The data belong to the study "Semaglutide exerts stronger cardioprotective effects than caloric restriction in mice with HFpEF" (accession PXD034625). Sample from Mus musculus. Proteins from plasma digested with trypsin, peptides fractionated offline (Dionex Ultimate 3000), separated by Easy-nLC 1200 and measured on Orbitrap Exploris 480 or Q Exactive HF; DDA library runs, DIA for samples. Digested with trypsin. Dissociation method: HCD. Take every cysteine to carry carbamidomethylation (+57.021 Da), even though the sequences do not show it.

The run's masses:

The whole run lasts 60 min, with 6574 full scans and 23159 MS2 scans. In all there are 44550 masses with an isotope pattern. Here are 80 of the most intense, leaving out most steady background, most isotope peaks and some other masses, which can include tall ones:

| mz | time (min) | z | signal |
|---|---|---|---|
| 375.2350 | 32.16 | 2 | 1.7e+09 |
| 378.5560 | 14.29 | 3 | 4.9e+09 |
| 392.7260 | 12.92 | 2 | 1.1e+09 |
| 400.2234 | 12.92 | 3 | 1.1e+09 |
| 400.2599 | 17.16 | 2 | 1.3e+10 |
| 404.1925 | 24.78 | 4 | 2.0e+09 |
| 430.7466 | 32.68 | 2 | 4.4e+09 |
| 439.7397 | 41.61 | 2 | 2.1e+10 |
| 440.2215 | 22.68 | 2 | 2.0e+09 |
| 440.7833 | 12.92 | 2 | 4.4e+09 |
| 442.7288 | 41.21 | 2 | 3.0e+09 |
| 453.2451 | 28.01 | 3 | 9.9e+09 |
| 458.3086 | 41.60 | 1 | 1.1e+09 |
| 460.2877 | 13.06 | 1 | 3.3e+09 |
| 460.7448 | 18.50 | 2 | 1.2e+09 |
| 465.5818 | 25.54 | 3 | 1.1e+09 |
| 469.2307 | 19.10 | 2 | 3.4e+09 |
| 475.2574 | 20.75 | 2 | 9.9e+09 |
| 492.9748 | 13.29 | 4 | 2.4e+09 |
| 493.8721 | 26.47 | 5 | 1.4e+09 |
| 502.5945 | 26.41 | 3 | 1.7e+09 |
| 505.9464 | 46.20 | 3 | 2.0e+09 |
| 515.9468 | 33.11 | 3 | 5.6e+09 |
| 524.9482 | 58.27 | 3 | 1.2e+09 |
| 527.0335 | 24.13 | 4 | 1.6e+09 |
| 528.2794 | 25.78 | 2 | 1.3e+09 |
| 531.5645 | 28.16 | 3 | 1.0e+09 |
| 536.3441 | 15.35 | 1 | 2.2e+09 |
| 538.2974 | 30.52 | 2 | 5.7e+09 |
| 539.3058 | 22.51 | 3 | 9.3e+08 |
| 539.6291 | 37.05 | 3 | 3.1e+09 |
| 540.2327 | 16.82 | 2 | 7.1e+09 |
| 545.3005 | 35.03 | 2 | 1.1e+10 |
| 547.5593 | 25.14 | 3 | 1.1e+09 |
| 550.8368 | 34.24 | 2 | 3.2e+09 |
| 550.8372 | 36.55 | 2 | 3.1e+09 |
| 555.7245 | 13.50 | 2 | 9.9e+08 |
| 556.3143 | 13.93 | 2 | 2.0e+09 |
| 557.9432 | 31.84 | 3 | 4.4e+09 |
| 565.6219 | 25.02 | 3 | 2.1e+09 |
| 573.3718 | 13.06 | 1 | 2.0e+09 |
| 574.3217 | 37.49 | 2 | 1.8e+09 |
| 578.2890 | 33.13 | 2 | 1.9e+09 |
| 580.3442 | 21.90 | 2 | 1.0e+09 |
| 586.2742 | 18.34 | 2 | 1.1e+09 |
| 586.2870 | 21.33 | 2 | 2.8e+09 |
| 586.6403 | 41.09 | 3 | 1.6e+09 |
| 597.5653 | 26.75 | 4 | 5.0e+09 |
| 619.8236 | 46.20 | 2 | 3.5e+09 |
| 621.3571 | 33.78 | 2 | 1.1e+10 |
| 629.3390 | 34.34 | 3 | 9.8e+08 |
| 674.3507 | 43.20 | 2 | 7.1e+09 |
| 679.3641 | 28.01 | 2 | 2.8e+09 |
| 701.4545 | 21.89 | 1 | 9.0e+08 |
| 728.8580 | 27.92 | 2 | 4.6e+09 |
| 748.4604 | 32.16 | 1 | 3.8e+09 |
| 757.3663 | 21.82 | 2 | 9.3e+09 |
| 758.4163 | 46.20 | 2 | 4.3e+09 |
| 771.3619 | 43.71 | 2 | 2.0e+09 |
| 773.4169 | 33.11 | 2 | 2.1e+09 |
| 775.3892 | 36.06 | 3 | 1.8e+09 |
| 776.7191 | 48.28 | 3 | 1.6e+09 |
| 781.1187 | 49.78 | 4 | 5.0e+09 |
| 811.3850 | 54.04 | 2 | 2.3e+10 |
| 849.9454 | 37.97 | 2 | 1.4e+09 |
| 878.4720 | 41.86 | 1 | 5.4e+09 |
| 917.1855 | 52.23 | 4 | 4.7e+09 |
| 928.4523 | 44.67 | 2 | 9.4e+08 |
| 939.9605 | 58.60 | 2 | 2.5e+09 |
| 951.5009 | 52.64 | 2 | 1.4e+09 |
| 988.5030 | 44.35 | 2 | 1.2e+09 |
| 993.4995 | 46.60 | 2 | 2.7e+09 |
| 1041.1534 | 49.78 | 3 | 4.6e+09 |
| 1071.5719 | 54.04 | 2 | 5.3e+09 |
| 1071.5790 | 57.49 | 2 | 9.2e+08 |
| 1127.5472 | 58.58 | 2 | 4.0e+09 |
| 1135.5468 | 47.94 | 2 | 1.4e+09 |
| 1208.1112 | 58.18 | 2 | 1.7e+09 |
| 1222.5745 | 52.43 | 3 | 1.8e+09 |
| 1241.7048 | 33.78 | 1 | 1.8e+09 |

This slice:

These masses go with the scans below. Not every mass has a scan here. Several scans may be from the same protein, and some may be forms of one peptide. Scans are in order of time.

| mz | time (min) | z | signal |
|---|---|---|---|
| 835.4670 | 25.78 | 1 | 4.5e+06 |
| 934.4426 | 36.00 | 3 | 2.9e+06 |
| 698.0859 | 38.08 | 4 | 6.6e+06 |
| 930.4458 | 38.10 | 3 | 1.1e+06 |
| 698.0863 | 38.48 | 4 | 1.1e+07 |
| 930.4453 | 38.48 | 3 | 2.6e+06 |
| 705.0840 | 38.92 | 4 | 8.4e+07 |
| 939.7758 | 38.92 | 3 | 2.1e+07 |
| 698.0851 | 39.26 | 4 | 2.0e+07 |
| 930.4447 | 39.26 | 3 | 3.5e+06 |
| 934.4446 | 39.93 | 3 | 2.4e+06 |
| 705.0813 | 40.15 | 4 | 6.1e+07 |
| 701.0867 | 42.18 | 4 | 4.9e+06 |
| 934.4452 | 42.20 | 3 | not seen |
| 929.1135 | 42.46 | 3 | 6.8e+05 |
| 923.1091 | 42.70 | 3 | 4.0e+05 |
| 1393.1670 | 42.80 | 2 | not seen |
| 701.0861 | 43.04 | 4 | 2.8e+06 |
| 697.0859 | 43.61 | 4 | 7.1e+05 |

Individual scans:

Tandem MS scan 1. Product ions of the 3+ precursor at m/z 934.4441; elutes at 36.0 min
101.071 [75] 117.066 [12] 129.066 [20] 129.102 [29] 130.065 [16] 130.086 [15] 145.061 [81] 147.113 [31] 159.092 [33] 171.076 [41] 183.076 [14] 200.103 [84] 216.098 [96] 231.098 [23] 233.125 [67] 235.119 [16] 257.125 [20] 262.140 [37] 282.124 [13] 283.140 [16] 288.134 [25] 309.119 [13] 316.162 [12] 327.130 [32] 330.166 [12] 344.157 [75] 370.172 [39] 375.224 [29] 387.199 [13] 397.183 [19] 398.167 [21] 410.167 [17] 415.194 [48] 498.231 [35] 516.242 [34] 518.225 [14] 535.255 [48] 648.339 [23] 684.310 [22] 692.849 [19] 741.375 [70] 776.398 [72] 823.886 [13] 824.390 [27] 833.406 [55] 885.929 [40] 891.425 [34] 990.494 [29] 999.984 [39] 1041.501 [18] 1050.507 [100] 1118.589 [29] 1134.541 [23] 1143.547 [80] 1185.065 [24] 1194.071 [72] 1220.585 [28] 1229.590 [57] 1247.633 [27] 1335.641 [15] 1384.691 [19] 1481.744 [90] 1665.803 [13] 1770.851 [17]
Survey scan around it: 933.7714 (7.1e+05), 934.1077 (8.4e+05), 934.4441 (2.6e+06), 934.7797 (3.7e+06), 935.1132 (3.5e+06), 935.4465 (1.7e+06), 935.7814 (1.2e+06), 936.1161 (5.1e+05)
Plausible peptides:
1. SGAQATWTEVSW(+15.99)PHEKVDGALCLDK, probability 75%
Protein: Hemopexin (Hpx, Q91X72), if the peptide is right
Peak identities: Imm-Q 101.071, a2 117.066, internal GA 129.066, y1-H2O 129.102, y1-NH3 130.086, b2 145.061, y1 147.113, Imm-W 159.092, internal AQ 200.103, b3 216.098, internal TE 231.098, internal PH 235.119, internal GAQ 257.125, y2 262.140, internal TW 288.134, y5-NH3++ 316.162, b4-NH3 327.130, internal TEV 330.166, b4 344.157, y3 375.224, a5 387.199, b5-H2O 397.183, b5-NH3 398.167, b5 415.194, b6-H2O 498.231, b6 516.242, y4-NH3 518.225, y4 535.255, y5 648.339, b7-H2O 684.310, y12++ 692.849, y13++ 741.375, y7 776.398, y14-H2O++ 833.406, y15++ 885.929, y8 891.425, y9 990.494, y17++ 999.984, y18-H2O++ 1041.501, y18++ 1050.507, y10 1118.589, y19-H2O++ 1134.541, y19++ 1143.547, y20-H2O++ 1185.065, y20++ 1194.071, y21-H2O++ 1220.585, y21++ 1229.590, y11 1247.633, y12 1384.691, y13 1481.744, y14-H2O 1665.803, y15 1770.851

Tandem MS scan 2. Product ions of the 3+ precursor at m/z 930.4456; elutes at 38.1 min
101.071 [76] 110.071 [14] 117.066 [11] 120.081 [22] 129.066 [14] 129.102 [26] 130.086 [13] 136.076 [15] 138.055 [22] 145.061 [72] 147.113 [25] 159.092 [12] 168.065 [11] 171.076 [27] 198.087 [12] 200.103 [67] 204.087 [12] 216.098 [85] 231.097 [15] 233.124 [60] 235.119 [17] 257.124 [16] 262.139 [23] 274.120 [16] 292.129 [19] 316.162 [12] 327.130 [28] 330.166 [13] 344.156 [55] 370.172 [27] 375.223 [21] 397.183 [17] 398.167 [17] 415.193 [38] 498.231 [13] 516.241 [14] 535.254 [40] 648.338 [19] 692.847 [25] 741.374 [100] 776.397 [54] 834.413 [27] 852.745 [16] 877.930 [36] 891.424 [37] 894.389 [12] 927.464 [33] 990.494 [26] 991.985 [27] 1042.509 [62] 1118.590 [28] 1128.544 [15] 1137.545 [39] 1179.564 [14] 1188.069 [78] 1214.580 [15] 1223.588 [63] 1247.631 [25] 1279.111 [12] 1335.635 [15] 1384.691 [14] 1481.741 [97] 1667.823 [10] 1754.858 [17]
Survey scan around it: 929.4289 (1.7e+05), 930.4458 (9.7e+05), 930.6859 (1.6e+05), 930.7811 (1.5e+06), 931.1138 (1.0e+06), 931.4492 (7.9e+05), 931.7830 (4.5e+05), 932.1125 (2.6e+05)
Plausible peptides:
1. SGAQATW(+3.99)TEVSWPHEKVDGALCLDK, probability 90%
Protein: Hemopexin (Hpx, Q91X72)
Peak identities: Imm-Q 101.071, Imm-H 110.071, a2 117.066, internal GA 129.066, y1-H2O 129.102, y1-NH3 130.086, b2 145.061, y1 147.113, Imm-W 159.092, b3-H2O 198.087, internal AQ 200.103, b3 216.098, internal TE 231.097, internal PH 235.119, internal GAQ 257.124, y2 262.139, internal SW 274.120, internal TW(+3.99) 292.129, y5-NH3++ 316.162, b4-NH3 327.130, internal TEV 330.166, b4 344.156, y3 375.223, b5-H2O 397.183, b5-NH3 398.167, b5 415.193, b6-H2O 498.231, b6 516.241, y4 535.254, y5 648.338, y12++ 692.847, y13++ 741.374, y7 776.397, y14++ 834.413, y15++ 877.930, y8 891.424, y16++ 927.464, y9 990.494, y17++ 991.985, y18++ 1042.509, y10 1118.590, y19-H2O++ 1128.544, y19++ 1137.545, y20-NH3++ 1179.564, y20++ 1188.069, y21-H2O++ 1214.580, y21++ 1223.588, y11 1247.631, y22-NH3++ 1279.111, y12 1384.691, y13 1481.741, y14 1667.823, y15 1754.858

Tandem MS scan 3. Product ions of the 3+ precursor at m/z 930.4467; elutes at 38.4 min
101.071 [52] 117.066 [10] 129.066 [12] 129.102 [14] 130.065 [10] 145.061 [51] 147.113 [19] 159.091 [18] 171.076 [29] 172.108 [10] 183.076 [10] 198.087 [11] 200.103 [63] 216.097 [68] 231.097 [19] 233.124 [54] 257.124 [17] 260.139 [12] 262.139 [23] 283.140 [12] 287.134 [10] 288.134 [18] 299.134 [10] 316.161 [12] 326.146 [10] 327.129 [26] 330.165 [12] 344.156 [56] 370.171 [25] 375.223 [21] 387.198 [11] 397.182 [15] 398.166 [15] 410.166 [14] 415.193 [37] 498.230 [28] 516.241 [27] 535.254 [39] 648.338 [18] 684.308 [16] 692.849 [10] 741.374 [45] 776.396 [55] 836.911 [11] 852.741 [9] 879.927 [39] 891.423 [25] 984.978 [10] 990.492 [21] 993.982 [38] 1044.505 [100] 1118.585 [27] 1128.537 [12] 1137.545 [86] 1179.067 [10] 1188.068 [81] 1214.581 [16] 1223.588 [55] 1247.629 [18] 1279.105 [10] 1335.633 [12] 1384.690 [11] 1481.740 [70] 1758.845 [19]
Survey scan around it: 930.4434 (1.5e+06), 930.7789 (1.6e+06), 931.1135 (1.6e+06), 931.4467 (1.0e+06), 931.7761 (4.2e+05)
The same precursor as scan 2 and at about the same time. A modification may sit on another residue here, which would move the fragments between the two sites. Recurring here: scan 2's y11, y12, y12++, y13, y13++, y19++, y20++ and y21++.
Plausible peptides:
1. SGAQATWTEVSW(+3.99)PHEKVDGALCLDK, probability 90%
Protein: Hemopexin (Hpx, Q91X72)
Peak identities: Imm-Q 101.071, a2 117.066, internal GA 129.066, y1-H2O 129.102, b2 145.061, y1 147.113, Imm-W 159.091, internal AQ-CO 172.108, b3-H2O 198.087, internal AQ 200.103, b3 216.097, internal TE 231.097, internal GAQ 257.124, internal TW-CO 260.139, y2 262.139, internal TW 288.134, y5-NH3++ 316.161, b4-H2O 326.146, b4-NH3 327.129, internal TEV 330.165, b4 344.156, y3 375.223, a5 387.198, b5-H2O 397.182, b5-NH3 398.166, b5 415.193, b6-H2O 498.230, b6 516.241, y4 535.254, y5 648.338, b7-H2O 684.308, y12++ 692.849, y13++ 741.374, y7 776.396, y15++ 879.927, y8 891.423, y17-H2O++ 984.978, y9 990.492, y17++ 993.982, y18++ 1044.505, y10 1118.585, y19-H2O++ 1128.537, y19++ 1137.545, y20-H2O++ 1179.067, y20++ 1188.068, y21-H2O++ 1214.581, y21++ 1223.588, y11 1247.629, y22-NH3++ 1279.105, y12 1384.690, y13 1481.740, y15 1758.845

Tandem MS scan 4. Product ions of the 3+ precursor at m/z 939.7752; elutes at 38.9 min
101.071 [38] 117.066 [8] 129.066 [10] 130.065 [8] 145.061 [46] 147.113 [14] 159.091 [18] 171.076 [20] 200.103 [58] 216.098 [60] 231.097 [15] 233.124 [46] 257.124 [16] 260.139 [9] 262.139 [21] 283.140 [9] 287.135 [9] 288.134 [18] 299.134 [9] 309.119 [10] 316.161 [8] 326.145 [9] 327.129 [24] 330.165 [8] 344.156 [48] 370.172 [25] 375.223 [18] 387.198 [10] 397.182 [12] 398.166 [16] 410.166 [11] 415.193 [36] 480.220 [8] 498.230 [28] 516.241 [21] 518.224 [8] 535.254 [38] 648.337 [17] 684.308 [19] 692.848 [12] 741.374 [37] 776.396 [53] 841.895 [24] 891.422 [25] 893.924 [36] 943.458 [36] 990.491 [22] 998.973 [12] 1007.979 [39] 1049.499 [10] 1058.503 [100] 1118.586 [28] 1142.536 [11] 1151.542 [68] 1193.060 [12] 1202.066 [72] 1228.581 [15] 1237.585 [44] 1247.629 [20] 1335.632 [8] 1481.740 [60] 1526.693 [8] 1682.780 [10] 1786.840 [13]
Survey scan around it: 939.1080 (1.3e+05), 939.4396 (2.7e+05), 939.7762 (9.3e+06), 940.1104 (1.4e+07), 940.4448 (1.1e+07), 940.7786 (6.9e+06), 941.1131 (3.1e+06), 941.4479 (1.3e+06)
Relative to scan 3, this peptide measures about 27.99 Da heavier. Shared peaks include scan 3's y7, y8, y9, y10, y11, y12++, y13 and y13++. Shifted by that mass, divided by the ion's charge: scan 3's y15 to 1786.840, y15++ to 893.924, y17++ to 1007.979, y18++ to 1058.503, y19++ to 1151.542.
Plausible peptides:
1. SGAQATWTEVSW(+31.99)PHEKVDGALCLDK, probability 90%
Protein: Hemopexin (Hpx, Q91X72)
Peak identities: Imm-Q 101.071, a2 117.066, internal GA 129.066, b2 145.061, y1 147.113, Imm-W 159.091, internal AQ 200.103, b3 216.098, internal TE 231.097, internal GAQ 257.124, internal TW-CO 260.139, y2 262.139, internal TW 288.134, y5-NH3++ 316.161, b4-H2O 326.145, b4-NH3 327.129, internal TEV 330.165, b4 344.156, y3 375.223, a5 387.198, b5-H2O 397.182, b5-NH3 398.166, b5 415.193, b6-H2O 498.230, b6 516.241, y4-NH3 518.224, y4 535.254, y5 648.337, b7-H2O 684.308, y12++ 692.848, y13++ 741.374, y7 776.396, y14-NH3++ 841.895, y8 891.422, y15++ 893.924, y16++ 943.458, y9 990.491, y17-H2O++ 998.973, y17++ 1007.979, y18-H2O++ 1049.499, y18++ 1058.503, y10 1118.586, y19-H2O++ 1142.536, y19++ 1151.542, y20-H2O++ 1193.060, y20++ 1202.066, y21-H2O++ 1228.581, y21++ 1237.585, y11 1247.629, y13 1481.740, y14-NH3 1682.780, y15 1786.840

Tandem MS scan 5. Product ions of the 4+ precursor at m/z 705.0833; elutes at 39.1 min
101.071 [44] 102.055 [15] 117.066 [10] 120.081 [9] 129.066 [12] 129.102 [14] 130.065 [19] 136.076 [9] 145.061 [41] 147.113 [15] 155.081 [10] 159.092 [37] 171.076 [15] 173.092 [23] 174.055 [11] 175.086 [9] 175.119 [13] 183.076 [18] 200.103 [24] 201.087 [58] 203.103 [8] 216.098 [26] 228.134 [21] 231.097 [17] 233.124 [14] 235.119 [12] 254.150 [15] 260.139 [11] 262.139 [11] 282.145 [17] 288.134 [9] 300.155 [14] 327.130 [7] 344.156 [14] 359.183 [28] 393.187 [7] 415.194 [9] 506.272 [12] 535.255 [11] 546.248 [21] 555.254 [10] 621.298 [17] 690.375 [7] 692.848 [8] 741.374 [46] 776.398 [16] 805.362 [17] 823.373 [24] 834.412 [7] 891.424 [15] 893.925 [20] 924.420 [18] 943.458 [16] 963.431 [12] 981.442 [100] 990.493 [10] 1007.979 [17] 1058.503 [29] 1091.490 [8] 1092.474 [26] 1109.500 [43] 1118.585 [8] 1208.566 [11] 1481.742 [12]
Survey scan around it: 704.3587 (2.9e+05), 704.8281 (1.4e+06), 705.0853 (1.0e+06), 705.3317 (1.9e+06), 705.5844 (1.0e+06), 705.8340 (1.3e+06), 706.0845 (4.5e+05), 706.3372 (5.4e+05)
Same neutral mass as scan 4, at another charge and at about the same time. The peaks in common include scan 4's y10, y12++, y13, y13++, y15++, y16++, y17++ and y18++.
Plausible peptides:
1. SGAQATWTEVSW(+31.99)PHEKVDGALCLDK, probability 65%
Protein: Hemopexin (Hpx, Q91X72), if the peptide is right
Peak identities: Imm-Q 101.071, Imm-E 102.055, a2 117.066, y1-H2O 129.102, b2 145.061, y1 147.113, Imm-W 159.092, b3 216.098, y2 262.139, b4-NH3 327.130, b4 344.156, b5 415.194, y4 535.255, y12++ 692.848, y13++ 741.374, y7 776.398, y8 891.424, y15++ 893.925, y16++ 943.458, y9 990.493, y17++ 1007.979, y18++ 1058.503, y10 1118.585, y13 1481.742

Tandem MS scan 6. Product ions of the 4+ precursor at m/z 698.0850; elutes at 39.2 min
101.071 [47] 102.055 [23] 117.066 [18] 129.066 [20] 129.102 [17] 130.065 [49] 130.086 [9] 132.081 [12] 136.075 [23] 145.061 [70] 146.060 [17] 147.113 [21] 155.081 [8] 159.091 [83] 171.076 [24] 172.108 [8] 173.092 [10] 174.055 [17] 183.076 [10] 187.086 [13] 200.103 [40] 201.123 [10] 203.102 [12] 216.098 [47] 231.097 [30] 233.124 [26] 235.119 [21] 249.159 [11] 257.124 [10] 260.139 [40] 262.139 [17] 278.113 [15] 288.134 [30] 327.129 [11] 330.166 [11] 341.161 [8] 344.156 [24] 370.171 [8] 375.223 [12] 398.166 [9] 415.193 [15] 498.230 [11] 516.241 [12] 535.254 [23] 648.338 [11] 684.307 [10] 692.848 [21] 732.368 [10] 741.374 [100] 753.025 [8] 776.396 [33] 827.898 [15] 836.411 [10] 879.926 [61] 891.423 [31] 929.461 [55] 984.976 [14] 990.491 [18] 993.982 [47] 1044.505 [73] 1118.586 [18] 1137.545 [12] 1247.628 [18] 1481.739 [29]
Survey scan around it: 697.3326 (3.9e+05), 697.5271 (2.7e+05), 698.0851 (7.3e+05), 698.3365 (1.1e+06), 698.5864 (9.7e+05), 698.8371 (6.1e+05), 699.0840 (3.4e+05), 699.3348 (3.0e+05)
The same neutral mass as scan 2, at another charge. A modification may sit on another residue here, which would move the fragments between the two sites. The peaks in common include scan 2's y8, y9, y10, y11, y12++, y13, y13++ and y19++.
Plausible peptides:
1. SGAQATWTEVSW(+3.99)PHEKVDGALCLDK, probability 90%
Protein: Hemopexin (Hpx, Q91X72)
Peak identities: Imm-Q 101.071, Imm-E 102.055, a2 117.066, internal GA 129.066, y1-H2O 129.102, y1-NH3 130.086, b2 145.061, y1 147.113, internal AT-H2O 155.081, Imm-W 159.091, internal AQ-CO 172.108, internal AT 173.092, internal AQ 200.103, internal TE-CO 203.102, b3 216.098, internal TE 231.097, internal PH 235.119, internal GAQ 257.124, internal TW-CO 260.139, y2 262.139, internal SW(+3.99) 278.113, internal TW 288.134, b4-NH3 327.129, internal TEV 330.166, b4 344.156, y3 375.223, b5-NH3 398.166, b5 415.193, b6-H2O 498.230, b6 516.241, y4 535.254, y5 648.338, b7-H2O 684.307, y12++ 692.848, y13-H2O++ 732.368, y13++ 741.374, y7 776.396, y14-NH3++ 827.898, y14++ 836.411, y15++ 879.926, y8 891.423, y16++ 929.461, y17-H2O++ 984.976, y9 990.491, y17++ 993.982, y18++ 1044.505, y10 1118.586, y19++ 1137.545, y11 1247.628, y13 1481.739

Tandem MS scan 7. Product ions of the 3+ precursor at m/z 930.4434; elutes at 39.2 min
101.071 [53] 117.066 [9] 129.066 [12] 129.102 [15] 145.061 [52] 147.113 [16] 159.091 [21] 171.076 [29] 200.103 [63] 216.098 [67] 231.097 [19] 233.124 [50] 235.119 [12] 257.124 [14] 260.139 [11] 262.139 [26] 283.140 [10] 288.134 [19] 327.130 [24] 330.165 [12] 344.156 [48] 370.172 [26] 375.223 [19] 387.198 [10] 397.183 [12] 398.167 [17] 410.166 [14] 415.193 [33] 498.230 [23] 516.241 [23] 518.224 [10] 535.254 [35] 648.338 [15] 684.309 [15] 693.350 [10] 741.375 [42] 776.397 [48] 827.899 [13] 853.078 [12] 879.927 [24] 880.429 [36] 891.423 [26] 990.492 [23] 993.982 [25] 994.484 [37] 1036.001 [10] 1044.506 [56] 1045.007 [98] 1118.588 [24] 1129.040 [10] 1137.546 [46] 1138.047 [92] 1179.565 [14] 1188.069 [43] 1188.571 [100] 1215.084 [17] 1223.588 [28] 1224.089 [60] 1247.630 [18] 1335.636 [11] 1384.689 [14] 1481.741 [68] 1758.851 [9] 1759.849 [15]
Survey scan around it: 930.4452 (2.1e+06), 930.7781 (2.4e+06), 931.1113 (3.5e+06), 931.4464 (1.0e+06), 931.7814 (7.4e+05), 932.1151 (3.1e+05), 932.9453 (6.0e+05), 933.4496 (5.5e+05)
The same neutral mass as scan 6, in a different charge state and at about the same time. The peaks in common include that scan's y10, y11, y13, y13++, y15++, y17++, y18++ and y19++.
Plausible peptides:
1. SGAQATWTEVSW(+3.99)PHEKVDGALCLDK, probability 90%
Protein: Hemopexin (Hpx, Q91X72)
Peak identities: Imm-Q 101.071, a2 117.066, internal GA 129.066, y1-H2O 129.102, b2 145.061, y1 147.113, Imm-W 159.091, internal AQ 200.103, b3 216.098, internal TE 231.097, internal PH 235.119, internal GAQ 257.124, internal TW-CO 260.139, y2 262.139, internal TW 288.134, b4-NH3 327.130, internal TEV 330.165, b4 344.156, y3 375.223, a5 387.198, b5-H2O 397.183, b5-NH3 398.167, b5 415.193, b6-H2O 498.230, b6 516.241, y4-NH3 518.224, y4 535.254, y5 648.338, b7-H2O 684.309, y13++ 741.375, y7 776.397, y14-NH3++ 827.899, y15++ 879.927, y15++ iso1 880.429, y8 891.423, y9 990.492, y17++ 993.982, y17++ iso1 994.484, y18-NH3++ 1036.001, y18++ 1044.506, y18++ iso1 1045.007, y10 1118.588, y19-NH3++ 1129.040, y19++ 1137.546, y19++ iso1 1138.047, y20-NH3++ 1179.565, y20++ 1188.069, y20++ iso1 1188.571, y21-NH3++ 1215.084, y21++ 1223.588, y21++ iso1 1224.089, y11 1247.630, y12 1384.689, y13 1481.741, y15 1758.851, y15 iso1 1759.849

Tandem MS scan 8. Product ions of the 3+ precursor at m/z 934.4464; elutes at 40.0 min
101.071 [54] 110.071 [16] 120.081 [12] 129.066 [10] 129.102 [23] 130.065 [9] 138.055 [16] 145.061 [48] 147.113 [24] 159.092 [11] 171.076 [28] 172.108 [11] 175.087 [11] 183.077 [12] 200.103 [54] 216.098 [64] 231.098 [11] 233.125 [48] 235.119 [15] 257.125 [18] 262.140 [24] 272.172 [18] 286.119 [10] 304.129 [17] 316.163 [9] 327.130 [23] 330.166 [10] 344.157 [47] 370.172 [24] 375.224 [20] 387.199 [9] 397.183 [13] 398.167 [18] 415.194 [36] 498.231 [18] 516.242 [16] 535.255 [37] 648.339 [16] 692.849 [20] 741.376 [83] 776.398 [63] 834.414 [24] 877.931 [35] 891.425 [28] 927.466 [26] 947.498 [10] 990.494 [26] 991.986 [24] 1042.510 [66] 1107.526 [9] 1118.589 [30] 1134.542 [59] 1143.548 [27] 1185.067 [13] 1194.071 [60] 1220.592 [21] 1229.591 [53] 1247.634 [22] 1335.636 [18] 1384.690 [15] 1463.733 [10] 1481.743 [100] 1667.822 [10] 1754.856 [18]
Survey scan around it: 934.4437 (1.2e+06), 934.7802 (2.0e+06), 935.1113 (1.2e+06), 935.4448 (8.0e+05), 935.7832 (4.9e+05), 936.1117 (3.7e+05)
Against scan 3, the neutral mass is about 12.00 Da heavier. The peaks in common include that scan's y8, y9, y10, y11, y12, y12++, y13 and y13++. Shifted by that mass, divided by the ion's charge: scan 3's y19++ to 1143.548, y20++ to 1194.071, y21++ to 1229.591.
Plausible peptides:
1. SGAQATW(+15.99)TEVSWPHEKVDGALCLDK, probability 90%
Protein: Hemopexin (Hpx, Q91X72)
Peak identities: Imm-Q 101.071, Imm-H 110.071, internal GA 129.066, y1-H2O 129.102, b2 145.061, y1 147.113, Imm-W 159.092, internal AQ-CO 172.108, internal AQ 200.103, b3 216.098, internal TE 231.098, internal PH 235.119, internal GAQ 257.125, y2 262.140, internal TW(+15.99)-H2O 286.119, internal TW(+15.99) 304.129, y5-NH3++ 316.163, b4-NH3 327.130, internal TEV 330.166, b4 344.157, y3 375.224, a5 387.199, b5-H2O 397.183, b5-NH3 398.167, b5 415.194, b6-H2O 498.231, b6 516.242, y4 535.255, y5 648.339, y12++ 692.849, y13++ 741.376, y7 776.398, y14++ 834.414, y15++ 877.931, y8 891.425, y16++ 927.466, y9 990.494, y17++ 991.986, y18++ 1042.510, y10 1118.589, y19-H2O++ 1134.542, y19++ 1143.548, y20-H2O++ 1185.067, y20++ 1194.071, y21-H2O++ 1220.592, y21++ 1229.591, y11 1247.634, y12 1384.690, y13-H2O 1463.733, y13 1481.743, y14 1667.822, y15 1754.856

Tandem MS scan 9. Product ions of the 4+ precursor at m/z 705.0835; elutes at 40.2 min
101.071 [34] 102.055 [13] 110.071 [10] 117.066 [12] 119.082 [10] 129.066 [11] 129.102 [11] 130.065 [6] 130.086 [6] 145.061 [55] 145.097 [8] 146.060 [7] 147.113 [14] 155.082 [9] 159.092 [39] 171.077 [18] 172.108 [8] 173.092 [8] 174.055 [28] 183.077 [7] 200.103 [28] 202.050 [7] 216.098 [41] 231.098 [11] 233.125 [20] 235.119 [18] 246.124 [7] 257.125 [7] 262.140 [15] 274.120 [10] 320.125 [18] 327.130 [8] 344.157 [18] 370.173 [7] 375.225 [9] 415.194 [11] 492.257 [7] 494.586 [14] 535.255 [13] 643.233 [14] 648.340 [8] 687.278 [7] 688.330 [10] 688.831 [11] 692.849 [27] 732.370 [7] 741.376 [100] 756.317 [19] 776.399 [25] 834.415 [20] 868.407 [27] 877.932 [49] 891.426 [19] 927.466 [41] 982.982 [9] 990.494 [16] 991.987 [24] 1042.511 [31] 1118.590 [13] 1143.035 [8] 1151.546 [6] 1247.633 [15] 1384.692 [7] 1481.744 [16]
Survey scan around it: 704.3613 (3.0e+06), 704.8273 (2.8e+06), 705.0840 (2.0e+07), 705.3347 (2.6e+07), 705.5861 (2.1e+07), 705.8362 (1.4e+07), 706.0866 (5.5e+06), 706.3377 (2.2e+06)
Same neutral mass as scan 4, in a different charge state. A modification may sit on another residue here, which would move the fragments between the two sites. Shared peaks include scan 4's y8, y9, y10, y11, y12++, y13, y13++ and y19++.
Plausible peptides:
1. SGAQATW(+31.99)TEVSWPHEKVDGALCLDK, probability 90%
Protein: Hemopexin (Hpx, Q91X72)
Peak identities: Imm-Q 101.071, Imm-E 102.055, Imm-H 110.071, a2 117.066, internal GA 129.066, y1-H2O 129.102, y1-NH3 130.086, b2 145.061, internal AT-CO 145.097, y1 147.113, internal AT-H2O 155.082, Imm-W 159.092, internal AQ-CO 172.108, internal AT 173.092, internal AQ 200.103, b3 216.098, internal TE 231.098, internal PH 235.119, internal SW-CO 246.124, internal GAQ 257.125, y2 262.140, internal SW 274.120, internal TW(+31.99) 320.125, b4-NH3 327.130, b4 344.157, y3 375.225, b5 415.194, internal PHEK 492.257, y13+++ 494.586, y4 535.255, y5 648.340, y12++ 692.849, y13-H2O++ 732.370, y13++ 741.376, y7 776.399, y14++ 834.415, y15++ 877.932, y8 891.426, y16++ 927.466, y17-H2O++ 982.982, y9 990.494, y17++ 991.987, y18++ 1042.511, y10 1118.590, y19-NH3++ 1143.035, y19++ 1151.546, y11 1247.633, y12 1384.692, y13 1481.744

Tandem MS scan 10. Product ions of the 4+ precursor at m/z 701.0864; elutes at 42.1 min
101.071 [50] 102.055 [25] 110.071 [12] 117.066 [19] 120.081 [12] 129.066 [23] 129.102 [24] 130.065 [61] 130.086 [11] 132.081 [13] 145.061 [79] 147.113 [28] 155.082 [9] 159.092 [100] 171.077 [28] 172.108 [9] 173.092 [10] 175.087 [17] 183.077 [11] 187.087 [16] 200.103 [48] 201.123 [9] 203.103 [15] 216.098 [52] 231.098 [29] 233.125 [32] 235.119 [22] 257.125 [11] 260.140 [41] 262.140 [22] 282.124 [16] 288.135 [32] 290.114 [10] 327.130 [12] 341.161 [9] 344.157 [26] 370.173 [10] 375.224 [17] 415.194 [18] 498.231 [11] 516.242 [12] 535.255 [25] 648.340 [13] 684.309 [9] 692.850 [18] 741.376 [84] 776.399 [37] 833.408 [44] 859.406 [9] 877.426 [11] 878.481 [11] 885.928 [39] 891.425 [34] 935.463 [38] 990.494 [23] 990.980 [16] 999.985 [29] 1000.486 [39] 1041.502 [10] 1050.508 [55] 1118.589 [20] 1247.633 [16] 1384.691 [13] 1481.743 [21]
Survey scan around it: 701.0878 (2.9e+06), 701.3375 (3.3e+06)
The same neutral mass as scan 8, in a different charge state, but 2 min later. A modification may sit on another residue here, which would move the fragments between the two sites. Shared peaks include scan 8's y8, y9, y10, y11, y12, y12++, y13 and y13++.
Plausible peptides:
1. SGAQATWTEVSW(+15.99)PHEKVDGALCLDK, probability 75%
Protein: Hemopexin (Hpx, Q91X72), if the peptide is right
Peak identities: Imm-Q 101.071, Imm-E 102.055, Imm-H 110.071, a2 117.066, internal GA 129.066, y1-H2O 129.102, y1-NH3 130.086, b2 145.061, y1 147.113, internal AT-H2O 155.082, Imm-W 159.092, internal AQ-CO 172.108, internal AT 173.092, internal AQ 200.103, internal TE-CO 203.103, b3 216.098, internal TE 231.098, internal PH 235.119, internal GAQ 257.125, internal TW-CO 260.140, y2 262.140, internal TW 288.135, internal SW(+15.99) 290.114, b4-NH3 327.130, b4 344.157, y3 375.224, b5 415.194, b6-H2O 498.231, b6 516.242, y4 535.255, y5 648.340, b7-H2O 684.309, y12++ 692.850, y13++ 741.376, y7 776.399, y14-H2O++ 833.408, y15++ 885.928, y8 891.425, y16++ 935.463, y9 990.494, y17-H2O++ 990.980, y17++ 999.985, y17++ iso1 1000.486, y18-H2O++ 1041.502, y18++ 1050.508, y10 1118.589, y11 1247.633, y12 1384.691, y13 1481.743

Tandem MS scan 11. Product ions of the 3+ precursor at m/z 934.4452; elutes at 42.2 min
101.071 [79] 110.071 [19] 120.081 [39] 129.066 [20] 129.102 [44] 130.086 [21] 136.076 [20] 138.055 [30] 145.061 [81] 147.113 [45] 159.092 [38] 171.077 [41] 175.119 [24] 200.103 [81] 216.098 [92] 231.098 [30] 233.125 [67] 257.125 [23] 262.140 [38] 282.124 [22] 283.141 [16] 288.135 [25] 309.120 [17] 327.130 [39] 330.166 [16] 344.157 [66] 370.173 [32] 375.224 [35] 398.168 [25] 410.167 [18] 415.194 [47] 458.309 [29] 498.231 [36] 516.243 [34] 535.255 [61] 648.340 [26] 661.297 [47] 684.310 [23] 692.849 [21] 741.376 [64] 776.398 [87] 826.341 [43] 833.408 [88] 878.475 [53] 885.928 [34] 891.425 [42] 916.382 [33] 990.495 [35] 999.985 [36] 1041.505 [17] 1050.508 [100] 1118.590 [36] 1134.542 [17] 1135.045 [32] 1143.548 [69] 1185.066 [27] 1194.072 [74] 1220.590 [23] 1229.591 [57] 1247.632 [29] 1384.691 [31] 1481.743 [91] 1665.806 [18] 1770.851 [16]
Same precursor as scan 8, but 2 min later. A modification may sit on another residue here, which would move the fragments between the two sites. Shared peaks include scan 8's y11, y12, y12++, y13, y13++, y19++, y20++ and y21++.
Plausible peptides:
1. SGAQATWTEVSW(+15.99)PHEKVDGALCLDK, probability 75%
Protein: Hemopexin (Hpx, Q91X72), if the peptide is right
Peak identities: Imm-Q 101.071, Imm-H 110.071, internal GA 129.066, y1-H2O 129.102, y1-NH3 130.086, b2 145.061, y1 147.113, Imm-W 159.092, internal AQ 200.103, b3 216.098, internal TE 231.098, internal GAQ 257.125, y2 262.140, internal TW 288.135, b4-NH3 327.130, internal TEV 330.166, b4 344.157, y3 375.224, b5-NH3 398.168, b5 415.194, b6-H2O 498.231, b6 516.243, y4 535.255, y5 648.340, b7-H2O 684.310, y12++ 692.849, y13++ 741.376, y7 776.398, y14-H2O++ 833.408, y15++ 885.928, y8 891.425, y9 990.495, y17++ 999.985, y18-H2O++ 1041.505, y18++ 1050.508, y10 1118.590, y19-H2O++ 1134.542, y19-NH3++ 1135.045, y19++ 1143.548, y20-H2O++ 1185.066, y20++ 1194.072, y21-H2O++ 1220.590, y21++ 1229.591, y11 1247.632, y12 1384.691, y13 1481.743, y14-H2O 1665.806, y15 1770.851

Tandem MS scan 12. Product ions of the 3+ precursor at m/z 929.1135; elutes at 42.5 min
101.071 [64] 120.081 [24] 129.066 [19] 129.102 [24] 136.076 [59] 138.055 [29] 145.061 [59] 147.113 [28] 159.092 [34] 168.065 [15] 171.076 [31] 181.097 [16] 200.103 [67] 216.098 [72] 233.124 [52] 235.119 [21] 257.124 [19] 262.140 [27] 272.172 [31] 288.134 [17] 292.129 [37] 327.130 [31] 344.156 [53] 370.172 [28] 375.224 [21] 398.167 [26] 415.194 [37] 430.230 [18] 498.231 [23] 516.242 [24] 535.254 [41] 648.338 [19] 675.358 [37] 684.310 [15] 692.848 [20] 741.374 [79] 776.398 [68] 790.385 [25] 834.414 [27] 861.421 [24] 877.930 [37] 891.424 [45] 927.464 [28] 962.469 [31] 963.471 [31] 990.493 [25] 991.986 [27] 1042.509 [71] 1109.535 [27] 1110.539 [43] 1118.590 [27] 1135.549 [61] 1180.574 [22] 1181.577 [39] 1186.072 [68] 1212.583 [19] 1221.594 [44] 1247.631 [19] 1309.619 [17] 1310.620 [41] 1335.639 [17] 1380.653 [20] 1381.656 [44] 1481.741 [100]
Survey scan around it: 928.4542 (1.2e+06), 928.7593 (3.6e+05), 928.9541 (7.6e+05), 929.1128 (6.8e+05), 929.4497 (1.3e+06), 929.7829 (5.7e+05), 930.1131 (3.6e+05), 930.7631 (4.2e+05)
Compared with scan 7, the neutral mass is about 3.99 Da lighter. Recurring here: scan 7's y5, y7, y8, y9, y10, y11, y13 and y13++. Shifted by that mass, divided by the ion's charge: that scan's y15++ to 877.930, y17++ to 991.986, y18++ to 1042.509, y19++ to 1135.549, y20++ to 1186.072.
Plausible peptides:
1. SGAQATWTEVSWPHEKVDGALCLDK, probability 99%
Protein: Hemopexin (Hpx, Q91X72)
Peak identities: Imm-Q 101.071, internal GA 129.066, y1-H2O 129.102, b2 145.061, y1 147.113, Imm-W 159.092, internal AQ 200.103, b3 216.098, internal PH 235.119, internal GAQ 257.124, y2 262.140, internal TW 288.134, b4-NH3 327.130, b4 344.156, y3 375.224, b5-NH3 398.167, b5 415.194, b6-H2O 498.231, b6 516.242, y4 535.254, y5 648.338, b7-H2O 684.310, y12++ 692.848, y13++ 741.374, y7 776.398, y14++ 834.414, y15++ 877.930, y8 891.424, y16++ 927.464, y9 990.493, y17++ 991.986, y18++ 1042.509, y10 1118.590, y19++ 1135.549, y20++ 1186.072, y21-H2O++ 1212.583, y21++ 1221.594, y11 1247.631, y13 1481.741

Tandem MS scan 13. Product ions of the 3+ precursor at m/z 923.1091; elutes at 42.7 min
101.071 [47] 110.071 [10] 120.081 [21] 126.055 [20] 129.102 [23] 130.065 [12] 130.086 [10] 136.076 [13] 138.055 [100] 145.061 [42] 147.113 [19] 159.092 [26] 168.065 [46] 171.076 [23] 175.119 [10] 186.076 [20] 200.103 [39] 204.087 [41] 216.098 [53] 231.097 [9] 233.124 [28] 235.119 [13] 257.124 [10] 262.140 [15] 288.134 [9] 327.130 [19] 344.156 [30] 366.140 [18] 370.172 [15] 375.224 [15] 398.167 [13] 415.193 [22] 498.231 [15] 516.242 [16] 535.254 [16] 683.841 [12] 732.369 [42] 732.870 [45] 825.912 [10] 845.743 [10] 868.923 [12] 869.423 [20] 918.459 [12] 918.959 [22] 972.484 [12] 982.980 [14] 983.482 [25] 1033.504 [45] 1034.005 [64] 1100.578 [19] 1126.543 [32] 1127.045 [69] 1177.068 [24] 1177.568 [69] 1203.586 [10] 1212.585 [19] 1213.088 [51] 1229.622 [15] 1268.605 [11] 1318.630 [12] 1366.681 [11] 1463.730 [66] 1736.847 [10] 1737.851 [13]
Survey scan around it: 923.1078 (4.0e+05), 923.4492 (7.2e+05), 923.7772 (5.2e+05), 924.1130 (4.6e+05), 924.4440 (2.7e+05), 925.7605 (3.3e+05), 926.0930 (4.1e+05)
Against scan 12, this peptide measures about 18.01 Da lighter. Recurring here: scan 12's b3, b4, b5, b6, y1, y2, y3 and y4. Moved by the same mass, divided by the ion's charge: scan 12's y9 to 972.484, y10 to 1100.578, y11 to 1229.622, y12++ to 683.841, y13 to 1463.730.
Plausible peptides:
1. SGAQATWTEVSWPHEKVD(-18.01)GALCLDK, probability 80%
Protein: Hemopexin (Hpx, Q91X72), if the peptide is right
Peak identities: Imm-Q 101.071, Imm-H 110.071, y1-H2O 129.102, y1-NH3 130.086, b2 145.061, y1 147.113, Imm-W 159.092, internal AQ 200.103, b3 216.098, internal TE 231.097, internal PH 235.119, internal GAQ 257.124, y2 262.140, internal TW 288.134, b4-NH3 327.130, b4 344.156, y3 375.224, b5-NH3 398.167, b5 415.193, b6-H2O 498.231, b6 516.242, y4 535.254, y12++ 683.841, y13++ 732.369, y13++ iso1 732.870, y15++ 868.923, y15++ iso1 869.423, y16++ 918.459, y16++ iso1 918.959, y9 972.484, y17++ 982.980, y17++ iso1 983.482, y18++ 1033.504, y18++ iso1 1034.005, y10 1100.578, y19++ 1126.543, y19++ iso1 1127.045, y20++ 1177.068, y21-H2O++ 1203.586, y21++ 1212.585, y21++ iso1 1213.088, y11 1229.622, y12 1366.681, y13 1463.730, y15 1736.847, y15 iso1 1737.851

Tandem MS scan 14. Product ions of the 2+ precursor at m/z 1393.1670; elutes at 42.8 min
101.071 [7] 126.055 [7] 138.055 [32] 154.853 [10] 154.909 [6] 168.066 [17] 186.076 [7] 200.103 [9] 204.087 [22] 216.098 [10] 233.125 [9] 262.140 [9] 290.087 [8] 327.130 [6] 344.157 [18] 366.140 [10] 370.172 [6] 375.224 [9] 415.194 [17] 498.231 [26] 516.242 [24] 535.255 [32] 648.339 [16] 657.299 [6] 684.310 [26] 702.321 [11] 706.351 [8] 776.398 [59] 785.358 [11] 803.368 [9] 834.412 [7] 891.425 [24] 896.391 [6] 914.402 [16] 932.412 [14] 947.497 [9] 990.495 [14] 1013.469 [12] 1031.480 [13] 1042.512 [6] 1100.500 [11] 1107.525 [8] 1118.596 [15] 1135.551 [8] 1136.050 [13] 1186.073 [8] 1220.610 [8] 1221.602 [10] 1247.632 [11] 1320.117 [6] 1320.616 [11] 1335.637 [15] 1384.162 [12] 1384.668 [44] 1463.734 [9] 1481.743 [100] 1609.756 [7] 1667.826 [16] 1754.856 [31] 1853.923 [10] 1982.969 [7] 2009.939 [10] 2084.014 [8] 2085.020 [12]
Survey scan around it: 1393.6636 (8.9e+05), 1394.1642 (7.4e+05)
Same neutral mass as scan 12, in a different charge state and at about the same time. Recurring here: that scan's y10, y11, y13, y14++, y18++, y19++, y20++ and y21++.
Plausible peptides:
1. SGAQATWTEVSWPHEKVDGALCLDK, probability 99%
Protein: Hemopexin (Hpx, Q91X72)
Peak identities: Imm-Q 101.071, internal AQ 200.103, b3 216.098, y2 262.140, b4-NH3 327.130, b4 344.157, y3 375.224, b5 415.194, b6-H2O 498.231, b6 516.242, y4 535.255, y5 648.339, b7-H2O 684.310, b7 702.321, internal PHEKVD 706.351, y7 776.398, b8-H2O 785.358, b8 803.368, y14++ 834.412, y8 891.425, b9-H2O 914.402, b9 932.412, y9 990.495, b10-H2O 1013.469, b10 1031.480, y18++ 1042.512, b11-H2O 1100.500, y10 1118.596, y19++ 1135.551, y19++ iso1 1136.050, y20++ 1186.073, y21++ 1221.602, y11 1247.632, b24++ 1320.117, b24++ iso1 1320.616, parent-H2O++ 1384.162, y13-H2O 1463.734, y13 1481.743, y14 1667.826, y15 1754.856, y16 1853.923, y17 1982.969, b18 2009.939, y18 2084.014, y18 iso1 2085.020

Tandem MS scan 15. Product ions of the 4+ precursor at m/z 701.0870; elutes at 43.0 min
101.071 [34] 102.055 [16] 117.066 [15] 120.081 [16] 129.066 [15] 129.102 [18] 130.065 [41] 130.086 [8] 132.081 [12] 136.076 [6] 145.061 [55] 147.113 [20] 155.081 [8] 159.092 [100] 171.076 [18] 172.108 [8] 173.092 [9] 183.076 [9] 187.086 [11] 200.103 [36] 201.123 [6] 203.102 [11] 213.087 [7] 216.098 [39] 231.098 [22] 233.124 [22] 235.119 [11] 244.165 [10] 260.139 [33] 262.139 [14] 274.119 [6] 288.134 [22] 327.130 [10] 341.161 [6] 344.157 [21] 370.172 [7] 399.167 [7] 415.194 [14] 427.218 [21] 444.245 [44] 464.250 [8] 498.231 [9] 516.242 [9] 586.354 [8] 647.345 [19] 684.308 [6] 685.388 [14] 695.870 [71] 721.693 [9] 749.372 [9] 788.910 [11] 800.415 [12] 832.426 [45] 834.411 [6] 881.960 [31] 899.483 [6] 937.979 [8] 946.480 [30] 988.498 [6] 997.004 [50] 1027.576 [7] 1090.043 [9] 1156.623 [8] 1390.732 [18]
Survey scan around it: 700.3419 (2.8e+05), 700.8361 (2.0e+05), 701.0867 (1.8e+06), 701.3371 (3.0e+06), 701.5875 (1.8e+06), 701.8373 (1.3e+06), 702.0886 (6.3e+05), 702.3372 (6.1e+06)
Plausible peptides:
1. SGAQATWTEVSWP(+15.99)HEKVDGALCLDK, probability 15%
2. SGAQATWTEVSWPH(+15.99)EKVDGALCLDK, probability 15%
Protein: Hemopexin (Hpx, Q91X72), if the peptide is right
Peak identities (first sequence): Imm-Q 101.071, Imm-E 102.055, a2 117.066, y1-H2O 129.102, y1-NH3 130.086, b2 145.061, y1 147.113, Imm-W 159.092, b3 216.098, y2 262.139, b4-NH3 327.130, b4 344.157, b5 415.194, b6-H2O 498.231, b6 516.242, b7-H2O 684.308, y13++ 749.372

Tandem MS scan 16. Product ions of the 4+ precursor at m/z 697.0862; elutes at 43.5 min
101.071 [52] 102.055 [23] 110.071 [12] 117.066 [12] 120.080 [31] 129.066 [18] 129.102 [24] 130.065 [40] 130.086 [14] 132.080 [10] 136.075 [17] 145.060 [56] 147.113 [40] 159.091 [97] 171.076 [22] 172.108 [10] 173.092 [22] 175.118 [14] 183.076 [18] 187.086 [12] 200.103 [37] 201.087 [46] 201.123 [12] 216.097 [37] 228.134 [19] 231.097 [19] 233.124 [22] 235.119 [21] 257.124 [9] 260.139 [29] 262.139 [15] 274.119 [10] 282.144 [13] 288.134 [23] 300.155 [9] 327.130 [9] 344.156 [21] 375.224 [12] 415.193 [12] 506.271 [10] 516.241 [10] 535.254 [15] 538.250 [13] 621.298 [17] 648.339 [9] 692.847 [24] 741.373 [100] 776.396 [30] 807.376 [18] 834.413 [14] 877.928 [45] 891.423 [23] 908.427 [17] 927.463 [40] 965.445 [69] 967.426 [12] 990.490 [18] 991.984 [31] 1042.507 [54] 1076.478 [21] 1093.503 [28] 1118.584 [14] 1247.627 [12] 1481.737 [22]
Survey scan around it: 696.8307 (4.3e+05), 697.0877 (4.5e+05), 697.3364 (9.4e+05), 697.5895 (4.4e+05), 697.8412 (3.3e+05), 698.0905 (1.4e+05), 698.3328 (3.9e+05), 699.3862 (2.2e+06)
Same neutral mass as scan 12, in a different charge state. Shared peaks include scan 12's y12++, y13, y13++, y14++, y15++, y16++, y17++ and y18++.
Plausible peptides:
1. SGAQATWTEVSWPHEKVDGALCLDK, probability 99%
Protein: Hemopexin (Hpx, Q91X72)
Peak identities: Imm-Q 101.071, Imm-E 102.055, Imm-H 110.071, a2 117.066, internal GA 129.066, y1-H2O 129.102, y1-NH3 130.086, b2 145.060, y1 147.113, Imm-W 159.091, internal AQ-CO 172.108, internal AT 173.092, internal AQ 200.103, b3 216.097, internal TE 231.097, internal PH 235.119, internal GAQ 257.124, internal TW-CO 260.139, y2 262.139, internal SW 274.119, internal TW 288.134, b4-NH3 327.130, b4 344.156, y3 375.224, b5 415.193, b6 516.241, y4 535.254, y5 648.339, y12++ 692.847, y13++ 741.373, y7 776.396, y14++ 834.413, y15++ 877.928, y8 891.423, y16++ 927.463, y9 990.490, y17++ 991.984, y18++ 1042.507, y10 1118.584, y11 1247.627, y13 1481.737

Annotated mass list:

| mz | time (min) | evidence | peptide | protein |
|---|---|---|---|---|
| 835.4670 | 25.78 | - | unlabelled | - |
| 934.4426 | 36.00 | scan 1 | SGAQATWTEVSW(+15.99)PHEKVDGALCLDK (uncertain) | Hpx, if the peptide is right |
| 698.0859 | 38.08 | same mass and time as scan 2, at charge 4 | SGAQATW(+3.99)TEVSWPHEKVDGALCLDK | Hpx |
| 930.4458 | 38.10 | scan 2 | SGAQATW(+3.99)TEVSWPHEKVDGALCLDK | Hpx |
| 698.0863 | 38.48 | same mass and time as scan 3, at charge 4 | SGAQATWTEVSW(+3.99)PHEKVDGALCLDK | Hpx |
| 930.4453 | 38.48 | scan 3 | SGAQATWTEVSW(+3.99)PHEKVDGALCLDK | Hpx |
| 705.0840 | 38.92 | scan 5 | SGAQATWTEVSW(+31.99)PHEKVDGALCLDK (uncertain) | Hpx, if the peptide is right |
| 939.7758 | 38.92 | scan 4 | SGAQATWTEVSW(+31.99)PHEKVDGALCLDK | Hpx |
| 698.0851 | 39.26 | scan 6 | SGAQATWTEVSW(+3.99)PHEKVDGALCLDK | Hpx |
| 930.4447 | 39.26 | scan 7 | SGAQATWTEVSW(+3.99)PHEKVDGALCLDK | Hpx |
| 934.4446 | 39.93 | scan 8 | SGAQATW(+15.99)TEVSWPHEKVDGALCLDK | Hpx |
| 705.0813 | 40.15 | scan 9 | SGAQATW(+31.99)TEVSWPHEKVDGALCLDK | Hpx |
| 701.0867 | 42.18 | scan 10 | SGAQATWTEVSW(+15.99)PHEKVDGALCLDK (uncertain) | Hpx, if the peptide is right |
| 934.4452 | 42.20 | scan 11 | SGAQATWTEVSW(+15.99)PHEKVDGALCLDK (uncertain) | Hpx, if the peptide is right |
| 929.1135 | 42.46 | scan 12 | SGAQATWTEVSWPHEKVDGALCLDK | Hpx |
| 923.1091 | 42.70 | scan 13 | SGAQATWTEVSWPHEKVD(-18.01)GALCLDK (uncertain) | Hpx, if the peptide is right |
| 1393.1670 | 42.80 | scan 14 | SGAQATWTEVSWPHEKVDGALCLDK | Hpx |
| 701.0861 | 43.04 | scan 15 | SGAQATWTEVSWP(+15.99)HEKVDGALCLDK (only a guess) | Hpx, if the peptide is right |
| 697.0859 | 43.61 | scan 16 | SGAQATWTEVSWPHEKVDGALCLDK | Hpx |